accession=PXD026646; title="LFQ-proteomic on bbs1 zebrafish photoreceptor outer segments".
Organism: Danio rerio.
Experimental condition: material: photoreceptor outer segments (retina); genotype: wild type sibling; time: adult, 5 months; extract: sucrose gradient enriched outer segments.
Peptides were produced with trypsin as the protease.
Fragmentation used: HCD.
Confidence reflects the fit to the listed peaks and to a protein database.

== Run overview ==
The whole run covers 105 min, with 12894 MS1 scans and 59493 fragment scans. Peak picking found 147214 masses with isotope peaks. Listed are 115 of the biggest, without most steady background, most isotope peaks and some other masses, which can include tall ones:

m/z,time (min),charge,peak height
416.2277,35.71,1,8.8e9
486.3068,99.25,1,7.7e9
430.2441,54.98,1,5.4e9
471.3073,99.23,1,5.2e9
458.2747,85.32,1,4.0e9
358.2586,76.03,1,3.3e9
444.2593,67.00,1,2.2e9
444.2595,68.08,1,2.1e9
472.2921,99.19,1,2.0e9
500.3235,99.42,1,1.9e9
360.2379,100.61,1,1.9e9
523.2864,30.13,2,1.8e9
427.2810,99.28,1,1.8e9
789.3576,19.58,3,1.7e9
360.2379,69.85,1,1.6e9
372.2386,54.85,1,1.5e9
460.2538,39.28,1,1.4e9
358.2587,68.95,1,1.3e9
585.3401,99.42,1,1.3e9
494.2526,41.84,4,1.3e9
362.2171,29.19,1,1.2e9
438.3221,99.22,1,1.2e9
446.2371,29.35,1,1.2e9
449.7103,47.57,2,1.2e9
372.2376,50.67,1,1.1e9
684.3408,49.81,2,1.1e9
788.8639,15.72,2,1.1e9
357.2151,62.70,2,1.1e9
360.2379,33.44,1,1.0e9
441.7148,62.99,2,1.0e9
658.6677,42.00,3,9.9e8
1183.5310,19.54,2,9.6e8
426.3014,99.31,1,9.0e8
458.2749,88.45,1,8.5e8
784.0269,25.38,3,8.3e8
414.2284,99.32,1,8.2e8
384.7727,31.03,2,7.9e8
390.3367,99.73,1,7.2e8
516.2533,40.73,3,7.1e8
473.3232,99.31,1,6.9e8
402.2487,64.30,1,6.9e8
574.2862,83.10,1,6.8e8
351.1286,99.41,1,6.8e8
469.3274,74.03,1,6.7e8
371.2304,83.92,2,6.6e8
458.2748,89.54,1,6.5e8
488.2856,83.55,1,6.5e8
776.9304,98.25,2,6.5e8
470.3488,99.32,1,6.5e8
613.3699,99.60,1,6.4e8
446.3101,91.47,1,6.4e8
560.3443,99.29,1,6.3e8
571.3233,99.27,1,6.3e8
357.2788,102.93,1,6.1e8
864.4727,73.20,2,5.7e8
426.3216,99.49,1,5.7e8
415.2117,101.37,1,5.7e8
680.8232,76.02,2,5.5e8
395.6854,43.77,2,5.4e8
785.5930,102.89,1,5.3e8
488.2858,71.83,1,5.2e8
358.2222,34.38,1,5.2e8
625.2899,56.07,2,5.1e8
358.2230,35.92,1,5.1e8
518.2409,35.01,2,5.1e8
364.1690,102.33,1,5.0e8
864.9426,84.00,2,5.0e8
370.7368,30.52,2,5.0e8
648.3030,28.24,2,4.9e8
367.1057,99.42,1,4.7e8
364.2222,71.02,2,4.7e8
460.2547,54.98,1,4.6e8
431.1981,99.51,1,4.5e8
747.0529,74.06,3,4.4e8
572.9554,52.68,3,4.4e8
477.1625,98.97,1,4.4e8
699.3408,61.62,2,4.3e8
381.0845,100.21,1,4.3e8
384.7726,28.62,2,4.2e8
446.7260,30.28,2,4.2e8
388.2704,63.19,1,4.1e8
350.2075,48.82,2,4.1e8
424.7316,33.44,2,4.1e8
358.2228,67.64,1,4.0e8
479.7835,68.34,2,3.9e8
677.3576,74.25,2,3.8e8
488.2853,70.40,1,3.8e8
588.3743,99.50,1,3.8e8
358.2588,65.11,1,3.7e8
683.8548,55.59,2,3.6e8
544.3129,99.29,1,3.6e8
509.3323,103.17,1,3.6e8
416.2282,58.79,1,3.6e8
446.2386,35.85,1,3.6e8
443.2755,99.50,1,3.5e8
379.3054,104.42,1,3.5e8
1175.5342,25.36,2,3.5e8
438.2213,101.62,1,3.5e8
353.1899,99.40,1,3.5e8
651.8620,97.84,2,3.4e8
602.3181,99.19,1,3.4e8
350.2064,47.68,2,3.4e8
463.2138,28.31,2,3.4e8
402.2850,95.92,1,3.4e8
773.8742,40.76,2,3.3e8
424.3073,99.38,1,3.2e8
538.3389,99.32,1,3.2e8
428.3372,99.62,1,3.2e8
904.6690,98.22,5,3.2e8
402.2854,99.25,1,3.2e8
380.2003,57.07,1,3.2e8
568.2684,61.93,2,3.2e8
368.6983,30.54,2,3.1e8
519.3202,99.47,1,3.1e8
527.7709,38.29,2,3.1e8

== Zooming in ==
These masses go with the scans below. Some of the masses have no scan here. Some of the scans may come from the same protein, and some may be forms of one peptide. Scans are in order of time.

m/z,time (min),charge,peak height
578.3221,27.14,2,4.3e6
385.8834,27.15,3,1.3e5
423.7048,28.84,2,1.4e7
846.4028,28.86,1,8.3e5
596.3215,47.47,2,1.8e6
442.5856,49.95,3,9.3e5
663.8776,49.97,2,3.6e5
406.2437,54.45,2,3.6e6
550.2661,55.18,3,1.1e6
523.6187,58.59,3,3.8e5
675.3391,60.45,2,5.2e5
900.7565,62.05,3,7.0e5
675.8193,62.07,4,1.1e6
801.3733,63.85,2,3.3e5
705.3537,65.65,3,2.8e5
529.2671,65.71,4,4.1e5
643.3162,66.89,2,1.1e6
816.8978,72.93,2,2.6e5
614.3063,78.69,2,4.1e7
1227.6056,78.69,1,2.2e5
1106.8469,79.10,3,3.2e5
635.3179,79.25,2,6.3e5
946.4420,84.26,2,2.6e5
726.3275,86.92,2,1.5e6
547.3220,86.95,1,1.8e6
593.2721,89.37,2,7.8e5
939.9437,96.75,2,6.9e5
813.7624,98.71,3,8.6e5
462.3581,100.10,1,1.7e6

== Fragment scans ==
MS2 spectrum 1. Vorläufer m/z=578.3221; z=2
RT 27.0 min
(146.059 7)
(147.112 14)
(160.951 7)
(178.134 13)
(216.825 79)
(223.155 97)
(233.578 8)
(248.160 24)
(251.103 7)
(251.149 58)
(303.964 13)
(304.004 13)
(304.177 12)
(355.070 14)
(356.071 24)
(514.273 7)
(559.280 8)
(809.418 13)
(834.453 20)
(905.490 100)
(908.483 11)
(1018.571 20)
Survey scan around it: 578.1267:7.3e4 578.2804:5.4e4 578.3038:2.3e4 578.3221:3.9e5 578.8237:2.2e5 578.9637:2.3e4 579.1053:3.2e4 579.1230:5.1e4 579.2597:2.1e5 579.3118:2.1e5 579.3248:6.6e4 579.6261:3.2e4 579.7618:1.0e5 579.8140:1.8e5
ID: HIAEVSTAVTK, confident, 99%
Source protein: Syntaxin-binding protein 1 (stxbp1b, A2BGE0)
Peaks accounted for: 147.112 -> y1+, 223.155 -> a2+, 248.160 -> y2+, 251.149 -> b2+, 304.177 -> b3-H2O+, 809.418 -> b8+, 834.453 -> y8+, 905.490 -> y9+, 908.483 -> b9+, 1018.571 -> y10+

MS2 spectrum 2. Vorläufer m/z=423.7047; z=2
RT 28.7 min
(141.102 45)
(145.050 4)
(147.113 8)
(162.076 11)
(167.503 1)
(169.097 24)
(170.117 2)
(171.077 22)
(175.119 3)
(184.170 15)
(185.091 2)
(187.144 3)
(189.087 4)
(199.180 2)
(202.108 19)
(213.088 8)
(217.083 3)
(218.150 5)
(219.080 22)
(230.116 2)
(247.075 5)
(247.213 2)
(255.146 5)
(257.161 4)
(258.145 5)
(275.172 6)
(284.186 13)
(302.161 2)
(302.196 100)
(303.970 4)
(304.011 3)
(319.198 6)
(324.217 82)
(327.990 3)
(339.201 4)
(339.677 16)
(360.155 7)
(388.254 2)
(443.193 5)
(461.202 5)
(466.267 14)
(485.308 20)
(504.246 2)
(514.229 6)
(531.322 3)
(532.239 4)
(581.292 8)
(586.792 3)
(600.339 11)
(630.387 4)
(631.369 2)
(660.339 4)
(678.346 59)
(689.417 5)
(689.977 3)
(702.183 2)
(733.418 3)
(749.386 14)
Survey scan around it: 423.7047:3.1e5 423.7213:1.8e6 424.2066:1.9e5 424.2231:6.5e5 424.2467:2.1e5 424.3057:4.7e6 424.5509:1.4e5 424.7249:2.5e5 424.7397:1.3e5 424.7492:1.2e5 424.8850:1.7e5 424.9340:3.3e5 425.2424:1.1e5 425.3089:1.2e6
ID: DMDPIQK, fairly confident, 90%
Source protein: ATP synthase-coupling factor 6, mitochondrial (atp5pf, B8JM34)
Peaks accounted for: 147.113 -> y1+, 219.080 -> a2+, 247.075 -> b2+, 257.161 -> y2-H2O+, 258.145 -> y2-NH3+, 275.172 -> y2+, 388.254 -> y3+, 485.308 -> y4+, 600.339 -> y5+

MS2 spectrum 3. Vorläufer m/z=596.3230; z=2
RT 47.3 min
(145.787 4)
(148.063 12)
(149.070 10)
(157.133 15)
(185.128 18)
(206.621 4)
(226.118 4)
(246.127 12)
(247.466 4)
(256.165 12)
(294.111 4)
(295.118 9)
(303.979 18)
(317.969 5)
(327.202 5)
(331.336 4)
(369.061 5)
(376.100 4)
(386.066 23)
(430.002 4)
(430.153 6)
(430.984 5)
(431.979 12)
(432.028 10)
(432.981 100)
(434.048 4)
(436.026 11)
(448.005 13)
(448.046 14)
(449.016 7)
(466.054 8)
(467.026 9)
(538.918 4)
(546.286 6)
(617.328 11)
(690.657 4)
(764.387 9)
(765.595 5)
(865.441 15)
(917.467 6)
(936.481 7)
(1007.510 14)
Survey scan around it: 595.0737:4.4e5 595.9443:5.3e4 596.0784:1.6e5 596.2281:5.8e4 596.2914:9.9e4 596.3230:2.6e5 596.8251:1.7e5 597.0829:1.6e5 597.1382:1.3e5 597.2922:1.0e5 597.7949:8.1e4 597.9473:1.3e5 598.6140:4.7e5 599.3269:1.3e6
ID: LAAATFAGVENK, confident, 99%
Source protein: Calcium-binding mitochondrial carrier protein Aralar1 (slc25a12, Q6PFM3)
Peaks accounted for: 157.133 -> a2+, 185.128 -> b2+, 256.165 -> b3+, 327.202 -> b4+, 546.286 -> y5+, 617.328 -> y6+, 764.387 -> y7+, 865.441 -> y8+, 936.481 -> y9+, 1007.510 -> y10+

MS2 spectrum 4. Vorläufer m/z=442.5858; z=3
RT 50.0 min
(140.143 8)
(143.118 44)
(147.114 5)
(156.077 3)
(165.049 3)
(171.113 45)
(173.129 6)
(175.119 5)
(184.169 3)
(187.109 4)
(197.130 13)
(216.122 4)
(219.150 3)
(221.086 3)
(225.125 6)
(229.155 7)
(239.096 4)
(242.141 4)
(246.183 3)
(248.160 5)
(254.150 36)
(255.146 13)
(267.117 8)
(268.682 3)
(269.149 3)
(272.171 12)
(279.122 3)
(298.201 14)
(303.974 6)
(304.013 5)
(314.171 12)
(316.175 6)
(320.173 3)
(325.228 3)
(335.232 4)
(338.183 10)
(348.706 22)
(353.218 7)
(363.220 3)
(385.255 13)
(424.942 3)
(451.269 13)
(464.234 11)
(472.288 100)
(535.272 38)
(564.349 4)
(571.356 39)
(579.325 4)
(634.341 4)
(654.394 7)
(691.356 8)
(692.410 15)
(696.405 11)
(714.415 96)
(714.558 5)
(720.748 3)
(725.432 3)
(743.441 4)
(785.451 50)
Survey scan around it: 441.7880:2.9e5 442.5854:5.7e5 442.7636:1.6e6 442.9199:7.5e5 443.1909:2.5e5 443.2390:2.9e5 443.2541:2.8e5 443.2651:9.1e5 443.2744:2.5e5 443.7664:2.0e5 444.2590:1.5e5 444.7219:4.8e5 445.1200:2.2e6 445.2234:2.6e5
ID: TVHLLAGVADTTK, confident, 99%
Source protein: Calcium-binding mitochondrial carrier protein Aralar1 (slc25a12, Q6PFM3)
Peaks accounted for: 147.114 -> y1+, 173.129 -> a2+, 248.160 -> y2+, 320.173 -> b3-H2O+, 338.183 -> b3+, 451.269 -> b4+, 464.234 -> y4+, 535.272 -> y5+, 564.349 -> b5+, 634.341 -> y6+, 691.356 -> y7+, 692.410 -> b7+

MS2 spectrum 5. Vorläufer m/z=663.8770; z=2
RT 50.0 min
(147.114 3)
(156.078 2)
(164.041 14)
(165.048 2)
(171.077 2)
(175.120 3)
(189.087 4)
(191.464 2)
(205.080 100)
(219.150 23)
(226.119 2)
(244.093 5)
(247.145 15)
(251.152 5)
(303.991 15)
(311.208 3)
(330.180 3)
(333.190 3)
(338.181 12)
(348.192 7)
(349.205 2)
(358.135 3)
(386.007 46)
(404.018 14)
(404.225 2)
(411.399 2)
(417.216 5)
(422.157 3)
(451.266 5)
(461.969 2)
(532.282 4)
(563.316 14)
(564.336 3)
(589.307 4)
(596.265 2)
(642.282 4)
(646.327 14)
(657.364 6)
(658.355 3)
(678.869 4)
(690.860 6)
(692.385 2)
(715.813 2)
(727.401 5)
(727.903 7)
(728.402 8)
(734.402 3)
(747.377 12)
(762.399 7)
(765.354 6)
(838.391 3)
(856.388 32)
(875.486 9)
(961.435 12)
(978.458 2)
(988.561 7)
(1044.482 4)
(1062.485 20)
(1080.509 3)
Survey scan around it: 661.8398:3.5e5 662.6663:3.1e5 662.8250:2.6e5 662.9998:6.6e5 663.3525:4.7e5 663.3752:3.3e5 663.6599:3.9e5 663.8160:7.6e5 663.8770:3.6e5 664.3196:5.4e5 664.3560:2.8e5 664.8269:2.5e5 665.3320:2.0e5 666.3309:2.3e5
ID: TVHLLAGVADTTK selected as M+1, leaning, 80%
Source protein: Calcium-binding mitochondrial carrier protein Aralar1 (slc25a12, Q6PFM3), if the peptide is right
Peaks accounted for: 147.114 -> y1+, 338.181 -> b3+, 349.205 -> y3+, 451.266 -> b4+, 563.316 -> y11++, 762.399 -> y8+, 875.486 -> y9+, 988.561 -> y10+

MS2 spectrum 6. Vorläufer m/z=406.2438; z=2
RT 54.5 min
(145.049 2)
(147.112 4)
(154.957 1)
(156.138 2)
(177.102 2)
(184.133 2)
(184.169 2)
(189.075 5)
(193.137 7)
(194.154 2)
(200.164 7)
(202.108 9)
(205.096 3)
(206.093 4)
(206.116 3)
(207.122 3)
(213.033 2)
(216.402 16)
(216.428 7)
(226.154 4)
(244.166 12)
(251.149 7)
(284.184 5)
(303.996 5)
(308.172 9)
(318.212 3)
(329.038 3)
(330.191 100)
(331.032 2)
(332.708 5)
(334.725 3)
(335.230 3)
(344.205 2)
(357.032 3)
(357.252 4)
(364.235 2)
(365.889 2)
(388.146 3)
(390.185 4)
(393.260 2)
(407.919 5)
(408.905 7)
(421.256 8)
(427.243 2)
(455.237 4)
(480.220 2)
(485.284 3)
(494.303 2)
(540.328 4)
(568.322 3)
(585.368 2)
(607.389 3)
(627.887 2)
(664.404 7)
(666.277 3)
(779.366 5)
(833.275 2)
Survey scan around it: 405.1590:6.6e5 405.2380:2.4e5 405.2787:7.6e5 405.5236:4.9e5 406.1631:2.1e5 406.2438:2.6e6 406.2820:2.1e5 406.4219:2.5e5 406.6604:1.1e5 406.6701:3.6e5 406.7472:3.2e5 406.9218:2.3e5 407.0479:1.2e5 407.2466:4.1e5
ID: FGLHLPK, fairly confident, 90%
Source protein: Calcium-binding mitochondrial carrier protein Aralar1 (slc25a12, Q6PFM3)
Peaks accounted for: 147.112 -> y1+, 177.102 -> a2+, 205.096 -> b2+, 226.154 -> y2-H2O+, 244.166 -> y2+, 332.708 -> y6++, 357.252 -> y3+, 427.243 -> a4+, 455.237 -> b4+, 494.303 -> y4+, 540.328 -> a5+, 568.322 -> b5+, 607.389 -> y5+, 664.404 -> y6+

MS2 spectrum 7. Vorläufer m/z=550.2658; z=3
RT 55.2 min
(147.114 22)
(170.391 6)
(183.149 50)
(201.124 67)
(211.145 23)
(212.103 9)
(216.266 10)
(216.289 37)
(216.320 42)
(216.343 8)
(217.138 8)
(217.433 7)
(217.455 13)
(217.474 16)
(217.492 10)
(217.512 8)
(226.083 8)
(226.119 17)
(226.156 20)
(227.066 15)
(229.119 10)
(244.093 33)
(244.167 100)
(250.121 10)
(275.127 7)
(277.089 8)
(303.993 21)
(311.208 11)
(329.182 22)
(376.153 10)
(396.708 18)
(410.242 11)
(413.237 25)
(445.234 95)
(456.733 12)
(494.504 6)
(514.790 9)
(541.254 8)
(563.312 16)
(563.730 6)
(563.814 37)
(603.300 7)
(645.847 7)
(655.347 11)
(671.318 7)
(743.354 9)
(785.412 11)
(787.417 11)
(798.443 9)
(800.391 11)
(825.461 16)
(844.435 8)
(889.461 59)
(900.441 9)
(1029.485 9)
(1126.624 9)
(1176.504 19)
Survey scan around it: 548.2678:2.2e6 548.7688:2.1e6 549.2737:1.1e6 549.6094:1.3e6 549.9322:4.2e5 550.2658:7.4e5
ID: DIM(+15.99)EDAIEDKLDPK selected as M+1, confident, 99%
Source protein: Syntaxin-binding protein 1 (stxbp1b, A2BGE0)
Peaks accounted for: 147.114 -> y1+, 201.124 -> a2+, 226.156 -> y2-H2O+, 229.119 -> b2+, 244.167 -> y2+, 376.153 -> b3+, 514.790 -> y9++, 844.435 -> y7+, 1176.504 -> b10+

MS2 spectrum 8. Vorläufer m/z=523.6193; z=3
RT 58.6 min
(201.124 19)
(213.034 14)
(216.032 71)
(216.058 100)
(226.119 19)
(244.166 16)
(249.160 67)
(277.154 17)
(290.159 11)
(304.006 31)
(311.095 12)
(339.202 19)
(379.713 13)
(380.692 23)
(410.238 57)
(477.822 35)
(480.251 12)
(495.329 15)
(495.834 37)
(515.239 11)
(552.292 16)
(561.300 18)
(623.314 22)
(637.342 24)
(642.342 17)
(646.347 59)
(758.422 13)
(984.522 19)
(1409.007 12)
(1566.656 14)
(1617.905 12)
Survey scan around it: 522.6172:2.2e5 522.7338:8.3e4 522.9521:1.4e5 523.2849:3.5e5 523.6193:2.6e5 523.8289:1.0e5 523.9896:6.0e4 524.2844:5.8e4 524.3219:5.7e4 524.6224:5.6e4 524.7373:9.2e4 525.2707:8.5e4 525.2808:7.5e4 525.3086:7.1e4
ID: YLGLHTQLHFNPK selected as M+1, fairly confident, 90%
Source protein: Calcium-binding mitochondrial carrier protein Aralar1 (slc25a12, Q6PFM3)
Peaks accounted for: 244.166 -> y2+, 249.160 -> a2+, 277.154 -> b2+, 552.292 -> y9-H2O++, 561.300 -> y9++, 637.342 -> y11-H2O++, 642.342 -> y5+, 646.347 -> y11++, 984.522 -> y8+

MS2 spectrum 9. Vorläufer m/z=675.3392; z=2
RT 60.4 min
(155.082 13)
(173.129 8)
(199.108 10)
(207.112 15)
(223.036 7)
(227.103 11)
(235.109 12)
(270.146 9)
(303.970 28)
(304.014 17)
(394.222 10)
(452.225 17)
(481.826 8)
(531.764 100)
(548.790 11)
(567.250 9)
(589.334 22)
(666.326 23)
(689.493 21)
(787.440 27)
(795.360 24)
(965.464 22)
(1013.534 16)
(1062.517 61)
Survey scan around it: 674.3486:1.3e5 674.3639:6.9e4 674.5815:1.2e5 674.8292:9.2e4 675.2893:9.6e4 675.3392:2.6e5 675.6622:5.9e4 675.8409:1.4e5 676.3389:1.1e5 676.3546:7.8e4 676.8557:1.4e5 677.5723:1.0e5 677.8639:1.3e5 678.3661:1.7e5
ID: SSIPGIEVDYNR, confident, 99%
Source protein: Protein LBH-like (si:ch1073-303d10.1, A0A0R4IXP5)
Peaks accounted for: 155.082 -> internal PG, 270.146 -> b3-H2O+, 452.225 -> y3+, 531.764 -> y9++, 567.250 -> y4+, 795.360 -> y6+, 965.464 -> y8+, 1062.517 -> y9+

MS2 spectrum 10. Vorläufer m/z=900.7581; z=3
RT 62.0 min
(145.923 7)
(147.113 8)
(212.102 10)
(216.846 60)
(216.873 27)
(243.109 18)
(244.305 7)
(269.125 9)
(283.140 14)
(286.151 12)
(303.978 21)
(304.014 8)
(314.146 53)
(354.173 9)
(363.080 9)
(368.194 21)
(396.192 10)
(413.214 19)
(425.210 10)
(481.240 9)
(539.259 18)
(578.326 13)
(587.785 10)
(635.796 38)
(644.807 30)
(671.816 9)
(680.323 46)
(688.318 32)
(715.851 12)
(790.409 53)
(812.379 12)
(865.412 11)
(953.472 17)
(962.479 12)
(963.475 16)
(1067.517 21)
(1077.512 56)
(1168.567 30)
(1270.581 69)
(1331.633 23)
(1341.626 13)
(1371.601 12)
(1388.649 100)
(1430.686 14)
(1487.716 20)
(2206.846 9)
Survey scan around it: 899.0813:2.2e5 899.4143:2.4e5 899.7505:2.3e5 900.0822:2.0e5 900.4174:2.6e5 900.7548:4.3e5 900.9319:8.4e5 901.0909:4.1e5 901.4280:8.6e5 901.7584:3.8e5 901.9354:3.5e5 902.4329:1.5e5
ID: HLQHADFLDPNAAPEDQLPAEEDK, fairly confident, 90%
Source protein: Syntaxin-binding protein 1 (stxbp1b, A2BGE0)
Peaks accounted for: 147.113 -> y1+, 283.140 -> internal PNA, 425.210 -> b7++, 539.259 -> b9++, 587.785 -> b10++, 635.796 -> y11++, 644.807 -> b11++, 671.816 -> b12-NH3++, 680.323 -> b12++, 688.318 -> y6+, 715.851 -> b13++, 812.379 -> y15++, 962.479 -> b8+, 1077.512 -> b9+, 1270.581 -> y11+, 1341.626 -> y12+, 1430.686 -> b13+
Likely interfering peptide: GANAVGYTNYPDNAVFK/2 at m/z 900.93, with 243.109 -> b3+, 314.146 -> b4+, 413.214 -> b5+, 578.326 -> y5+, 790.409 -> y7+, 953.472 -> y8+, 1067.517 -> y9+, 1168.567 -> y10+, 1331.633 -> y11+, 1388.649 -> y12+, 1487.716 -> y13+

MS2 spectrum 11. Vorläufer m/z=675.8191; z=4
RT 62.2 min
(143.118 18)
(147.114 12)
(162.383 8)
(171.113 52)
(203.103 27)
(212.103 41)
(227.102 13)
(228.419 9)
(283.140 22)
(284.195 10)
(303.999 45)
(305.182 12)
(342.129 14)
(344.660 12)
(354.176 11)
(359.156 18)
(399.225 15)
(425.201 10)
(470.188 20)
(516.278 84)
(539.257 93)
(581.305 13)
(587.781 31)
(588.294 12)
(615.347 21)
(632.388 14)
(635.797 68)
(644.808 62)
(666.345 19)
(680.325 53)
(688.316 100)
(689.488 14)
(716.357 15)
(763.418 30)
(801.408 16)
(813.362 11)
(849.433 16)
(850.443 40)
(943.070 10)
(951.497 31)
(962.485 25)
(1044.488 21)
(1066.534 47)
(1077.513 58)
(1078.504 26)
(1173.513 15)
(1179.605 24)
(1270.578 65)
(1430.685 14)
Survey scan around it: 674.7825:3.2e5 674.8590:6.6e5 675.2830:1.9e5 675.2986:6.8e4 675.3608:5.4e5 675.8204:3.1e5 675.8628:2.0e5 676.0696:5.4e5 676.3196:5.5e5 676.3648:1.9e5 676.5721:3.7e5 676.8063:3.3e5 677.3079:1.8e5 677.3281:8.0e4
Same neutral mass as scan 10, at another charge and at about the same time. Shared peaks include that scan's b10++, b11++, b12++, b13+, y1+, y6+, y11+ and y11++.
ID: HLQHADFLDPNAAPEDQLPAEEDK, confident, 99%
Source protein: Syntaxin-binding protein 1 (stxbp1b, A2BGE0)
Peaks accounted for: 147.114 -> y1+, 212.103 -> internal PN, 227.102 -> internal PE, 283.140 -> internal PNA, 342.129 -> internal PED, 344.660 -> y6++, 354.176 -> internal PNAA, 425.201 -> b7++, 470.188 -> internal PEDQ, 516.278 -> b4+, 539.257 -> b9++, 587.781 -> b10++, 635.797 -> y11++, 644.808 -> b11++, 680.325 -> b12++, 688.316 -> y6+, 801.408 -> y7+, 962.485 -> b8+, 1044.488 -> y9+, 1077.513 -> b9+, 1173.513 -> y10+, 1270.578 -> y11+, 1430.685 -> b13+

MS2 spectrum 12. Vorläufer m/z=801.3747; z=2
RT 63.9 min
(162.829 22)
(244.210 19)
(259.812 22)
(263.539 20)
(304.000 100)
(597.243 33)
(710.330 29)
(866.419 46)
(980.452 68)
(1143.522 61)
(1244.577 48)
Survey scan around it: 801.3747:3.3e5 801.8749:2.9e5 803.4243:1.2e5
ID: AGQTTYNGVIDC(+57.02)FR, fairly confident, 90%
Source protein: Calcium-binding mitochondrial carrier protein Aralar1 (slc25a12, Q6PFM3)
Peaks accounted for: 597.243 -> y4+, 710.330 -> y5+, 866.419 -> y7+, 980.452 -> y8+, 1143.522 -> y9+, 1244.577 -> y10+

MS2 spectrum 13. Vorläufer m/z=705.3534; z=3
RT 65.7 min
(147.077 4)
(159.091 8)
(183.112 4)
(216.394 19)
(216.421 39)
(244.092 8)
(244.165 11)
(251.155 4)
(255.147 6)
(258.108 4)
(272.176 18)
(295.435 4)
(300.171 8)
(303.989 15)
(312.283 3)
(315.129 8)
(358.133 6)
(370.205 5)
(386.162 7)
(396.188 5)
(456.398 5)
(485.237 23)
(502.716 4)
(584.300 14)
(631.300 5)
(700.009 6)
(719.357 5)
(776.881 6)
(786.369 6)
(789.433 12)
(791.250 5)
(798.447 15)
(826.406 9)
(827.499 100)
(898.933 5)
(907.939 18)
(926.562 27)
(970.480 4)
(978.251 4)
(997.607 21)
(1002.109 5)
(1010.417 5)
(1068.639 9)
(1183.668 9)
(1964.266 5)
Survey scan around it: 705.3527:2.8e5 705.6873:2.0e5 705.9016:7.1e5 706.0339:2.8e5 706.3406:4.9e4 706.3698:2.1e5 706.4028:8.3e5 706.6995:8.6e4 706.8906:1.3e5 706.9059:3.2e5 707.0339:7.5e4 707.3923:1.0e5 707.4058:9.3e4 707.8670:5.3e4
ID: WLYVDFGGHRPAGSEPTPK, fairly confident, 90%
Source protein: Calcium-binding mitochondrial carrier protein Aralar1 (slc25a12, Q6PFM3)
Peaks accounted for: 159.091 -> W immonium, 244.165 -> y2+, 272.176 -> a2+, 300.171 -> b2+, 719.357 -> y14++, 776.881 -> y15++, 826.406 -> y16++, 898.933 -> y17-H2O++, 907.939 -> y17++
Likely interfering peptide: GAVDAAVPTNIIAAK/2 at m/z 705.90, with 485.237 -> b6+, 584.300 -> b7+, 827.499 -> y8+, 926.562 -> y9+, 1068.639 -> y11+, 1183.668 -> y12+

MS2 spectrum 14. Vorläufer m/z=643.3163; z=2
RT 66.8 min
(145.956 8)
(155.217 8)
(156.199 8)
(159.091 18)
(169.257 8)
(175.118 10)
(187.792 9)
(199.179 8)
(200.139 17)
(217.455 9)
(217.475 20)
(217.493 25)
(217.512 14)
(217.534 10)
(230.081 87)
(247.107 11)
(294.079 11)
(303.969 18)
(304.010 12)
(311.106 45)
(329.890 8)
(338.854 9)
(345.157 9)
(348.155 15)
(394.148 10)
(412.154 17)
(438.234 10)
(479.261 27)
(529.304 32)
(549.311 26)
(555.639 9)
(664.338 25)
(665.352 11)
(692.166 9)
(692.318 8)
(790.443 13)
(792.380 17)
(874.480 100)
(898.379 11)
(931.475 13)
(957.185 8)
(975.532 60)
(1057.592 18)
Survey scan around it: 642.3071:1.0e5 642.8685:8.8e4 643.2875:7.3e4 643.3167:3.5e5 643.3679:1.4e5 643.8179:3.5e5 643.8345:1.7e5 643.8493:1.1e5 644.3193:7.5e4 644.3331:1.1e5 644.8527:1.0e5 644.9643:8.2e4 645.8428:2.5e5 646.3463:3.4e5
ID: YM(+15.99)TPIDFVQR, confident, 99%
Source protein: Calcium-binding mitochondrial carrier protein Aralar1 (slc25a12, Q6PFM3)
Peaks accounted for: 175.118 -> y1+, 247.107 -> b2-CH4SO+, 311.106 -> b2+, 348.155 -> b3-CH4SO+, 394.148 -> b3-H2O+, 412.154 -> b3+, 479.261 -> y8-H2O++, 549.311 -> y4+, 664.338 -> y5+, 874.480 -> y7+, 975.532 -> y8+

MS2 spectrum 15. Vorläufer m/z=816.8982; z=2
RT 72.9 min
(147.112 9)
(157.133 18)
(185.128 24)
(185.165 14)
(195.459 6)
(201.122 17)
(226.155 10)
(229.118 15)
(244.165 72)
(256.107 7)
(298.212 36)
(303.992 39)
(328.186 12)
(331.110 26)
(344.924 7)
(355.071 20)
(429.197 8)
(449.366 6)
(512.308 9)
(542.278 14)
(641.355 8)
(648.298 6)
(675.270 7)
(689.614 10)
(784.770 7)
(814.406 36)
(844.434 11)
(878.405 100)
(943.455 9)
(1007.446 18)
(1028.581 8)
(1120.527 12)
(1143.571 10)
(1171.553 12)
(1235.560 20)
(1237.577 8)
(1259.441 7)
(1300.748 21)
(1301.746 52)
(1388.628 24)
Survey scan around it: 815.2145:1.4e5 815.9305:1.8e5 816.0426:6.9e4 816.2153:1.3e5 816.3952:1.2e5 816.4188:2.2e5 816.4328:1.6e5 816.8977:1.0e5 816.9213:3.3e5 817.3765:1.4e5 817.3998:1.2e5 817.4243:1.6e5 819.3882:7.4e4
ID: DIMEDAIEDKLDPK selected as M+1, confident, 99%
Source protein: Syntaxin-binding protein 1 (stxbp1b, A2BGE0)
Peaks accounted for: 147.112 -> y1+, 201.122 -> a2+, 226.155 -> y2-H2O+, 229.118 -> b2+, 244.165 -> y2+, 429.197 -> internal EDAI, 675.270 -> b6+, 844.434 -> y7+, 1028.581 -> y9+, 1143.571 -> y10+, 1388.628 -> b12+

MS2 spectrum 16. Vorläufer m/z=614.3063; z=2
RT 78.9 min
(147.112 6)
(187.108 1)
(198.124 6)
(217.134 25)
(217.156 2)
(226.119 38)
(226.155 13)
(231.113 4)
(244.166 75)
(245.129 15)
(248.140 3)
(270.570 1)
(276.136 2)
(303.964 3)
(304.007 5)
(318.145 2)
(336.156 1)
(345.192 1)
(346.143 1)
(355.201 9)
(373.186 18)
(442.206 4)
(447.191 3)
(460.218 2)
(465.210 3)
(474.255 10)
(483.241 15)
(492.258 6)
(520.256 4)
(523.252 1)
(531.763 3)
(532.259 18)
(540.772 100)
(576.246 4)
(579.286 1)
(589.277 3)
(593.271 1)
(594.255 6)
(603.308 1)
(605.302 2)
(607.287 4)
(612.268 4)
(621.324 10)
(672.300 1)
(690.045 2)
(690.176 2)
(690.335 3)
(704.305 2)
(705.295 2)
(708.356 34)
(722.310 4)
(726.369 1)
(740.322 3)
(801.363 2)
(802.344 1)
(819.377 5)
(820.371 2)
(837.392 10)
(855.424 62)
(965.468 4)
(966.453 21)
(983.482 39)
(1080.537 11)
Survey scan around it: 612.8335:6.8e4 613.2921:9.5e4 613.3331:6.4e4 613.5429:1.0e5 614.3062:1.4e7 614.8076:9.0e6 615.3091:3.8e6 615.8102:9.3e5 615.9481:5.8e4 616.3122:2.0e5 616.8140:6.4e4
ID: FPQFSFTEPK, confident, 99%
Source protein: ATP synthase-coupling factor 6, mitochondrial (atp5pf, B8JM34)
Peaks accounted for: 147.112 -> y1+, 198.124 -> internal PQ-CO, 217.134 -> a2+, 226.119 -> internal PQ, 226.155 -> y2-H2O+, 244.166 -> y2+, 245.129 -> b2+, 248.140 -> internal QF-CO, 276.136 -> internal QF, 318.145 -> internal SFT-H2O, 336.156 -> internal SFT, 345.192 -> a3+, 355.201 -> y3-H2O+, 373.186 -> b3+, 460.218 -> internal PQFS, 474.255 -> y4+, 483.241 -> y8-H2O++, 492.258 -> a4+, 520.256 -> b4+, 531.763 -> y9-H2O++, 532.259 -> y9-NH3++, 540.772 -> y9++, 589.277 -> b5-H2O+, 603.308 -> y5-H2O+, 605.302 -> precursor-H2O++, 607.287 -> b5+, 621.324 -> y5+, 708.356 -> y6+, 837.392 -> b7-H2O+, 855.424 -> y7+, 965.468 -> y8-H2O+, 983.482 -> y8+, 1080.537 -> y9+

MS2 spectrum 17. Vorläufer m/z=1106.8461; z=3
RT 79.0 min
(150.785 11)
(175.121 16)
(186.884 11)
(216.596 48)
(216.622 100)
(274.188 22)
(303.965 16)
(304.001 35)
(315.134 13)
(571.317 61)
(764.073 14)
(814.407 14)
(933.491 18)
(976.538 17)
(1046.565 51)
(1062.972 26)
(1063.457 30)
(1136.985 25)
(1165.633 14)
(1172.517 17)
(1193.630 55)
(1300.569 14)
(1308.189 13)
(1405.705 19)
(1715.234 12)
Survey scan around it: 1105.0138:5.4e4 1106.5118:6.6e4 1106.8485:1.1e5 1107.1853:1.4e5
ID: RGELVSYQIFPDPEEEQQDQDQDPAEVR selected as M+1, fairly confident, 90%
Source protein: Protein LBH-like (si:ch1073-303d10.1, A0A0R4IXP5)
Peaks accounted for: 175.121 -> y1+, 274.188 -> y2+, 571.317 -> y5+, 814.407 -> y7+, 933.491 -> b8+, 1046.565 -> b9+, 1062.972 -> y18++, 1165.633 -> a10+, 1172.517 -> y10+, 1193.630 -> b10+, 1300.569 -> y11+, 1405.705 -> b12+

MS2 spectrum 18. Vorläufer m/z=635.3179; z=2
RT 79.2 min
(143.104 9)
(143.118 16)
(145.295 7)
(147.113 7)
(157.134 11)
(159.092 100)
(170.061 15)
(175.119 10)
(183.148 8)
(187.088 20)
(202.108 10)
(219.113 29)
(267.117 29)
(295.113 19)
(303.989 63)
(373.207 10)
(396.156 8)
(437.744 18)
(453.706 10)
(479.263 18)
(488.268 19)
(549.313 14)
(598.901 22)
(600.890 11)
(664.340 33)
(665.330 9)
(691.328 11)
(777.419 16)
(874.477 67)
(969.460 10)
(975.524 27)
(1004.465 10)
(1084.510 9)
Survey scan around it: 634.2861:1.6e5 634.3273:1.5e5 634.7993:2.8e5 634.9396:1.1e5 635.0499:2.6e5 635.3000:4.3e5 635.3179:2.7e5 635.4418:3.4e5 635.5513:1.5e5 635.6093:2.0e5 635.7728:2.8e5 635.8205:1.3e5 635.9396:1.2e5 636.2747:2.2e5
Against scan 14, the neutral mass is about 16.00 Da lighter. Shared peaks include that scan's y1+, y4+, y5+, y7+ and y8+. Moved by the same mass: that scan's b2+ to 295.113, b3+ to 396.156.
ID: YMTPIDFVQR, confident, 99%
Source protein: Calcium-binding mitochondrial carrier protein Aralar1 (slc25a12, Q6PFM3)
Peaks accounted for: 175.119 -> y1+, 267.117 -> a2+, 295.113 -> b2+, 396.156 -> b3+, 437.744 -> y7++, 479.263 -> y8-H2O++, 488.268 -> y8++, 549.313 -> y4+, 664.340 -> y5+, 777.419 -> y6+, 874.477 -> y7+, 975.524 -> y8+

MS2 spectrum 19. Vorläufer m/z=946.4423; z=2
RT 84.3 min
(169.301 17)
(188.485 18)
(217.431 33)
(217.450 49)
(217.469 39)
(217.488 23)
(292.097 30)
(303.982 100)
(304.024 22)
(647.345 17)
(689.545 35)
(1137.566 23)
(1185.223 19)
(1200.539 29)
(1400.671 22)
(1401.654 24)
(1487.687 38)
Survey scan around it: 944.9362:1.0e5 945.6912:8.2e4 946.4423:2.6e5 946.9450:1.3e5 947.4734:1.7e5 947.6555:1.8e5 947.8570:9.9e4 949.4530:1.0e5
ID: SGM(+15.99)ISSLDFSDIM(+15.99)STIR, fairly confident, 90%
Source protein: Calcium-binding mitochondrial carrier protein Aralar1 (slc25a12, Q6PFM3)
Peaks accounted for: 292.097 -> b3+, 1200.539 -> y10+, 1400.671 -> y12+, 1487.687 -> y13+

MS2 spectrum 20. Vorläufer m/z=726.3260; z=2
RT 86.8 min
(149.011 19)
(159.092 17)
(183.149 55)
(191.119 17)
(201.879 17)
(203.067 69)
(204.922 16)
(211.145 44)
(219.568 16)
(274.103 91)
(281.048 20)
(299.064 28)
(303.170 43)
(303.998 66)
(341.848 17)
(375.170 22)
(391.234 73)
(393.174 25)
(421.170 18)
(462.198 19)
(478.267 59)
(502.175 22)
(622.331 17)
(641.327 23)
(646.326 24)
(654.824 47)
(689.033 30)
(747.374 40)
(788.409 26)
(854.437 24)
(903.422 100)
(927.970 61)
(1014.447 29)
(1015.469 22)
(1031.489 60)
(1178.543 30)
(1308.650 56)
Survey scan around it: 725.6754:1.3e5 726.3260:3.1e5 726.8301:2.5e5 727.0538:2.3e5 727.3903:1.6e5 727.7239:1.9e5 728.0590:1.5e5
ID: SDAFQDFYSPFK, confident, 99%
Source protein: Syntaxin-binding protein 1 (stxbp1b, A2BGE0)
Peaks accounted for: 203.067 -> b2+, 274.103 -> b3+, 391.234 -> y3+, 393.174 -> a4+, 421.170 -> b4+, 462.198 -> internal DAFQ, 478.267 -> y4+, 641.327 -> y5+, 788.409 -> y6+, 903.422 -> y7+, 1014.447 -> y8-NH3+, 1031.489 -> y8+, 1178.543 -> y9+

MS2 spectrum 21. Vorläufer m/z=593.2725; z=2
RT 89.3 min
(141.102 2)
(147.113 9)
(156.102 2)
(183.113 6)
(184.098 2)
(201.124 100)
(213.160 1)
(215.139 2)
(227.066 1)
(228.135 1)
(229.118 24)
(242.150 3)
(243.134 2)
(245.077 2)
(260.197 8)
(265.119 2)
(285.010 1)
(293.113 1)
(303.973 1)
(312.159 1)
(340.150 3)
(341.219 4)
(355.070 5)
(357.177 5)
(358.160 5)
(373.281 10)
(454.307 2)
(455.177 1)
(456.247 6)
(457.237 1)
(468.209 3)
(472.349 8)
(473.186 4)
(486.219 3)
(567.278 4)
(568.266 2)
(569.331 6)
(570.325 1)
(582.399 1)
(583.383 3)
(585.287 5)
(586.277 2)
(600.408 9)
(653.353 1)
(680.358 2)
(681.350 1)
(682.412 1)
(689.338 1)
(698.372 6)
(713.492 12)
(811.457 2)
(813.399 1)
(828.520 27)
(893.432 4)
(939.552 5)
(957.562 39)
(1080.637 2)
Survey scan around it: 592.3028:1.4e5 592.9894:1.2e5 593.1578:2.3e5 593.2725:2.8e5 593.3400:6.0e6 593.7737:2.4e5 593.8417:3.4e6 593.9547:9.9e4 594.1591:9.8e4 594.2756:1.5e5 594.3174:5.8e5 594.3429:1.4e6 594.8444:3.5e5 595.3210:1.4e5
ID: YEGFFGFYR, fairly confident, 90%
Source protein: Calcium-binding mitochondrial carrier protein Aralar1 (slc25a12, Q6PFM3)
Peaks accounted for: 265.119 -> a2+, 293.113 -> b2+, 689.338 -> y5+, 893.432 -> y7+
Likely interfering peptide: DLEDLQVLIK/2 at m/z 593.34, with 147.113 -> y1+, 229.118 -> b2+, 260.197 -> y2+, 358.160 -> b3+, 373.281 -> y3+, 472.349 -> y4+, 473.186 -> b4+, 600.408 -> y5+, 713.492 -> y6+, 813.399 -> b7+, 828.520 -> y7+, 957.562 -> y8+

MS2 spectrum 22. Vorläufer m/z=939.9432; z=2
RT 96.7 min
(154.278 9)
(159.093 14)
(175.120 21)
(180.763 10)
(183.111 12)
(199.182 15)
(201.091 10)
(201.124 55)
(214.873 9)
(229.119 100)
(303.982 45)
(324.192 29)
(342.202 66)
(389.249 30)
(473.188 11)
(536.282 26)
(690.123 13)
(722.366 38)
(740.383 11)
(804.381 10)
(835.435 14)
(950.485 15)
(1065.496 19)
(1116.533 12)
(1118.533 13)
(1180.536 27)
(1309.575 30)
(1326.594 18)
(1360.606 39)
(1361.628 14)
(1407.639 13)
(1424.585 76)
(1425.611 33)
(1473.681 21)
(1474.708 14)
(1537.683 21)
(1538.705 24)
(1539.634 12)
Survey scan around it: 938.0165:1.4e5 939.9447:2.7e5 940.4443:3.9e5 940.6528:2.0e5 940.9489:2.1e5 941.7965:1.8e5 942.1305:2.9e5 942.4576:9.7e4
ID: EVLLDEDDDLWM(+15.99)TLR, confident, 99%
Source protein: Syntaxin-binding protein 1 (stxbp1b, A2BGE0)
Peaks accounted for: 159.093 -> W immonium, 175.120 -> y1+, 201.124 -> a2+, 229.119 -> b2+, 324.192 -> b3-H2O+, 342.202 -> b3+, 389.249 -> y3+, 473.188 -> internal LDED, 536.282 -> y4+, 722.366 -> y5+, 835.435 -> y6+, 950.485 -> y7+, 1065.496 -> y8+, 1116.533 -> y9-CH4SO+, 1180.536 -> y9+, 1309.575 -> y10+, 1360.606 -> y11-CH4SO+, 1424.585 -> y11+, 1473.681 -> y12-CH4SO+, 1537.683 -> y12+

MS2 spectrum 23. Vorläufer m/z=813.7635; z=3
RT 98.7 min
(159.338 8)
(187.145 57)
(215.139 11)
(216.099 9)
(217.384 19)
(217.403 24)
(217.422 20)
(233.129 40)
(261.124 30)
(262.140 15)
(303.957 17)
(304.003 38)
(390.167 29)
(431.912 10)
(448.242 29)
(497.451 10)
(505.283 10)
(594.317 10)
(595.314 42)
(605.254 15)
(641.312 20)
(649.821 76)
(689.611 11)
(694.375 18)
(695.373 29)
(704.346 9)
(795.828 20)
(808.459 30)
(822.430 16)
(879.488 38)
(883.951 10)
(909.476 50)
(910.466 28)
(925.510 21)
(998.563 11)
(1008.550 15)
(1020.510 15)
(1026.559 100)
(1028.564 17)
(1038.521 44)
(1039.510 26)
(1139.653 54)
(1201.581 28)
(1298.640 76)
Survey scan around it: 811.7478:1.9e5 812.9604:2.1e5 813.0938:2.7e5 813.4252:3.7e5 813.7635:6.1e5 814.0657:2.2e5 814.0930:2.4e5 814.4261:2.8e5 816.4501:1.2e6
ID: TLTEIHIAFLPYESQVFSVDK selected as M+2, confident, 99%
Source protein: Syntaxin-binding protein 1 (stxbp1b, A2BGE0)
Peaks accounted for: 187.145 -> a2+, 215.139 -> b2+, 216.099 -> internal SQ, 233.129 -> internal PY-CO, 261.124 -> internal PY, 262.140 -> y2+, 390.167 -> internal PYE, 448.242 -> y4+, 595.314 -> y5+, 641.312 -> y11-NH3++, 649.821 -> y11++, 694.375 -> y6+, 695.373 -> b6+, 808.459 -> b7+, 822.430 -> y7+, 879.488 -> b8+, 909.476 -> y8+, 1008.550 -> b9-H2O+, 1020.510 -> y9-H2O+, 1026.559 -> b9+, 1038.521 -> y9+, 1139.653 -> b10+, 1201.581 -> y10+, 1298.640 -> y11+

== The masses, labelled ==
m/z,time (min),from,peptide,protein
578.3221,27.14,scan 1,HIAEVSTAVTK,stxbp1b
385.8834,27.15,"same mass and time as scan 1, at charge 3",HIAEVSTAVTK,stxbp1b
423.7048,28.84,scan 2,DMDPIQK,atp5pf
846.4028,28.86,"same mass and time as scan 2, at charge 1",DMDPIQK,atp5pf
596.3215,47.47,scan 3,LAAATFAGVENK,slc25a12
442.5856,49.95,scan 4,TVHLLAGVADTTK,slc25a12
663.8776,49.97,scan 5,TVHLLAGVADTTK selected as M+1 (uncertain),"slc25a12, if the peptide is right"
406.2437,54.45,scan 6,FGLHLPK,slc25a12
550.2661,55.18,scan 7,DIM(+15.99)EDAIEDKLDPK selected as M+1,stxbp1b
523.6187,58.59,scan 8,YLGLHTQLHFNPK selected as M+1,slc25a12
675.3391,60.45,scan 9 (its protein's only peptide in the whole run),SSIPGIEVDYNR,Protein LBH-like (A0A0R4IXP5) (rests on one peptide)
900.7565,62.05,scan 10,HLQHADFLDPNAAPEDQLPAEEDK,stxbp1b
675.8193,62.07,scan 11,HLQHADFLDPNAAPEDQLPAEEDK,stxbp1b
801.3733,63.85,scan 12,AGQTTYNGVIDC(+57.02)FR,slc25a12
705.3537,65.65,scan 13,WLYVDFGGHRPAGSEPTPK,slc25a12
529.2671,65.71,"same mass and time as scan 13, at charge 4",WLYVDFGGHRPAGSEPTPK,slc25a12
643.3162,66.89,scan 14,YM(+15.99)TPIDFVQR,slc25a12
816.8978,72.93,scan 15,DIMEDAIEDKLDPK selected as M+1,stxbp1b
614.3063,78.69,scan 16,FPQFSFTEPK,atp5pf
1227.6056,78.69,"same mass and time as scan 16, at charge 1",FPQFSFTEPK,atp5pf
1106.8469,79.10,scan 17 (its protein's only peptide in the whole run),RGELVSYQIFPDPEEEQQDQDQDPAEVR selected as M+1,Protein LBH-like (A0A0R4IXP5) (rests on one peptide)
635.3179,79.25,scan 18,YMTPIDFVQR,slc25a12
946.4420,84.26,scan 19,SGM(+15.99)ISSLDFSDIM(+15.99)STIR,slc25a12
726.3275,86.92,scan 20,SDAFQDFYSPFK,stxbp1b
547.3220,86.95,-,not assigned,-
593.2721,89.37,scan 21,YEGFFGFYR,slc25a12
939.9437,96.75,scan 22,EVLLDEDDDLWM(+15.99)TLR,stxbp1b
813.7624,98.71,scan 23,TLTEIHIAFLPYESQVFSVDK selected as M+2,stxbp1b
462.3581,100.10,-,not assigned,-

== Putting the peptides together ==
- Scans 1, 7, 10, 11, 15, 20, 22 and 23: 6 peptides of Syntaxin-binding protein 1 (stxbp1b, A2BGE0). These scans cover residues 129-161, 278-292, 295-305, 485-498 and 582-605 of its 605 residues.
- Scans 2 and 16: 2 peptides of ATP synthase-coupling factor 6, mitochondrial (atp5pf, B8JM34). These scans cover residues 38-44 and 93-102 of its 109 residues.
- Scans 3, 4, 6, 8, 12, 13, 14, 18, 19 and 21: 9 peptides of Calcium-binding mitochondrial carrier protein Aralar1 (slc25a12, Q6PFM3). These scans cover residues 34-69, 175-191, 384-392, 554-567, 606-624 and 643-661 of its 682 residues. Scan 5 may belong here too.
- Scans 9 and 17: 2 peptides of Protein LBH-like (si:ch1073-303d10.1, A0A0R4IXP5). These scans cover residues 18-45 and 121-132 of its 151 residues.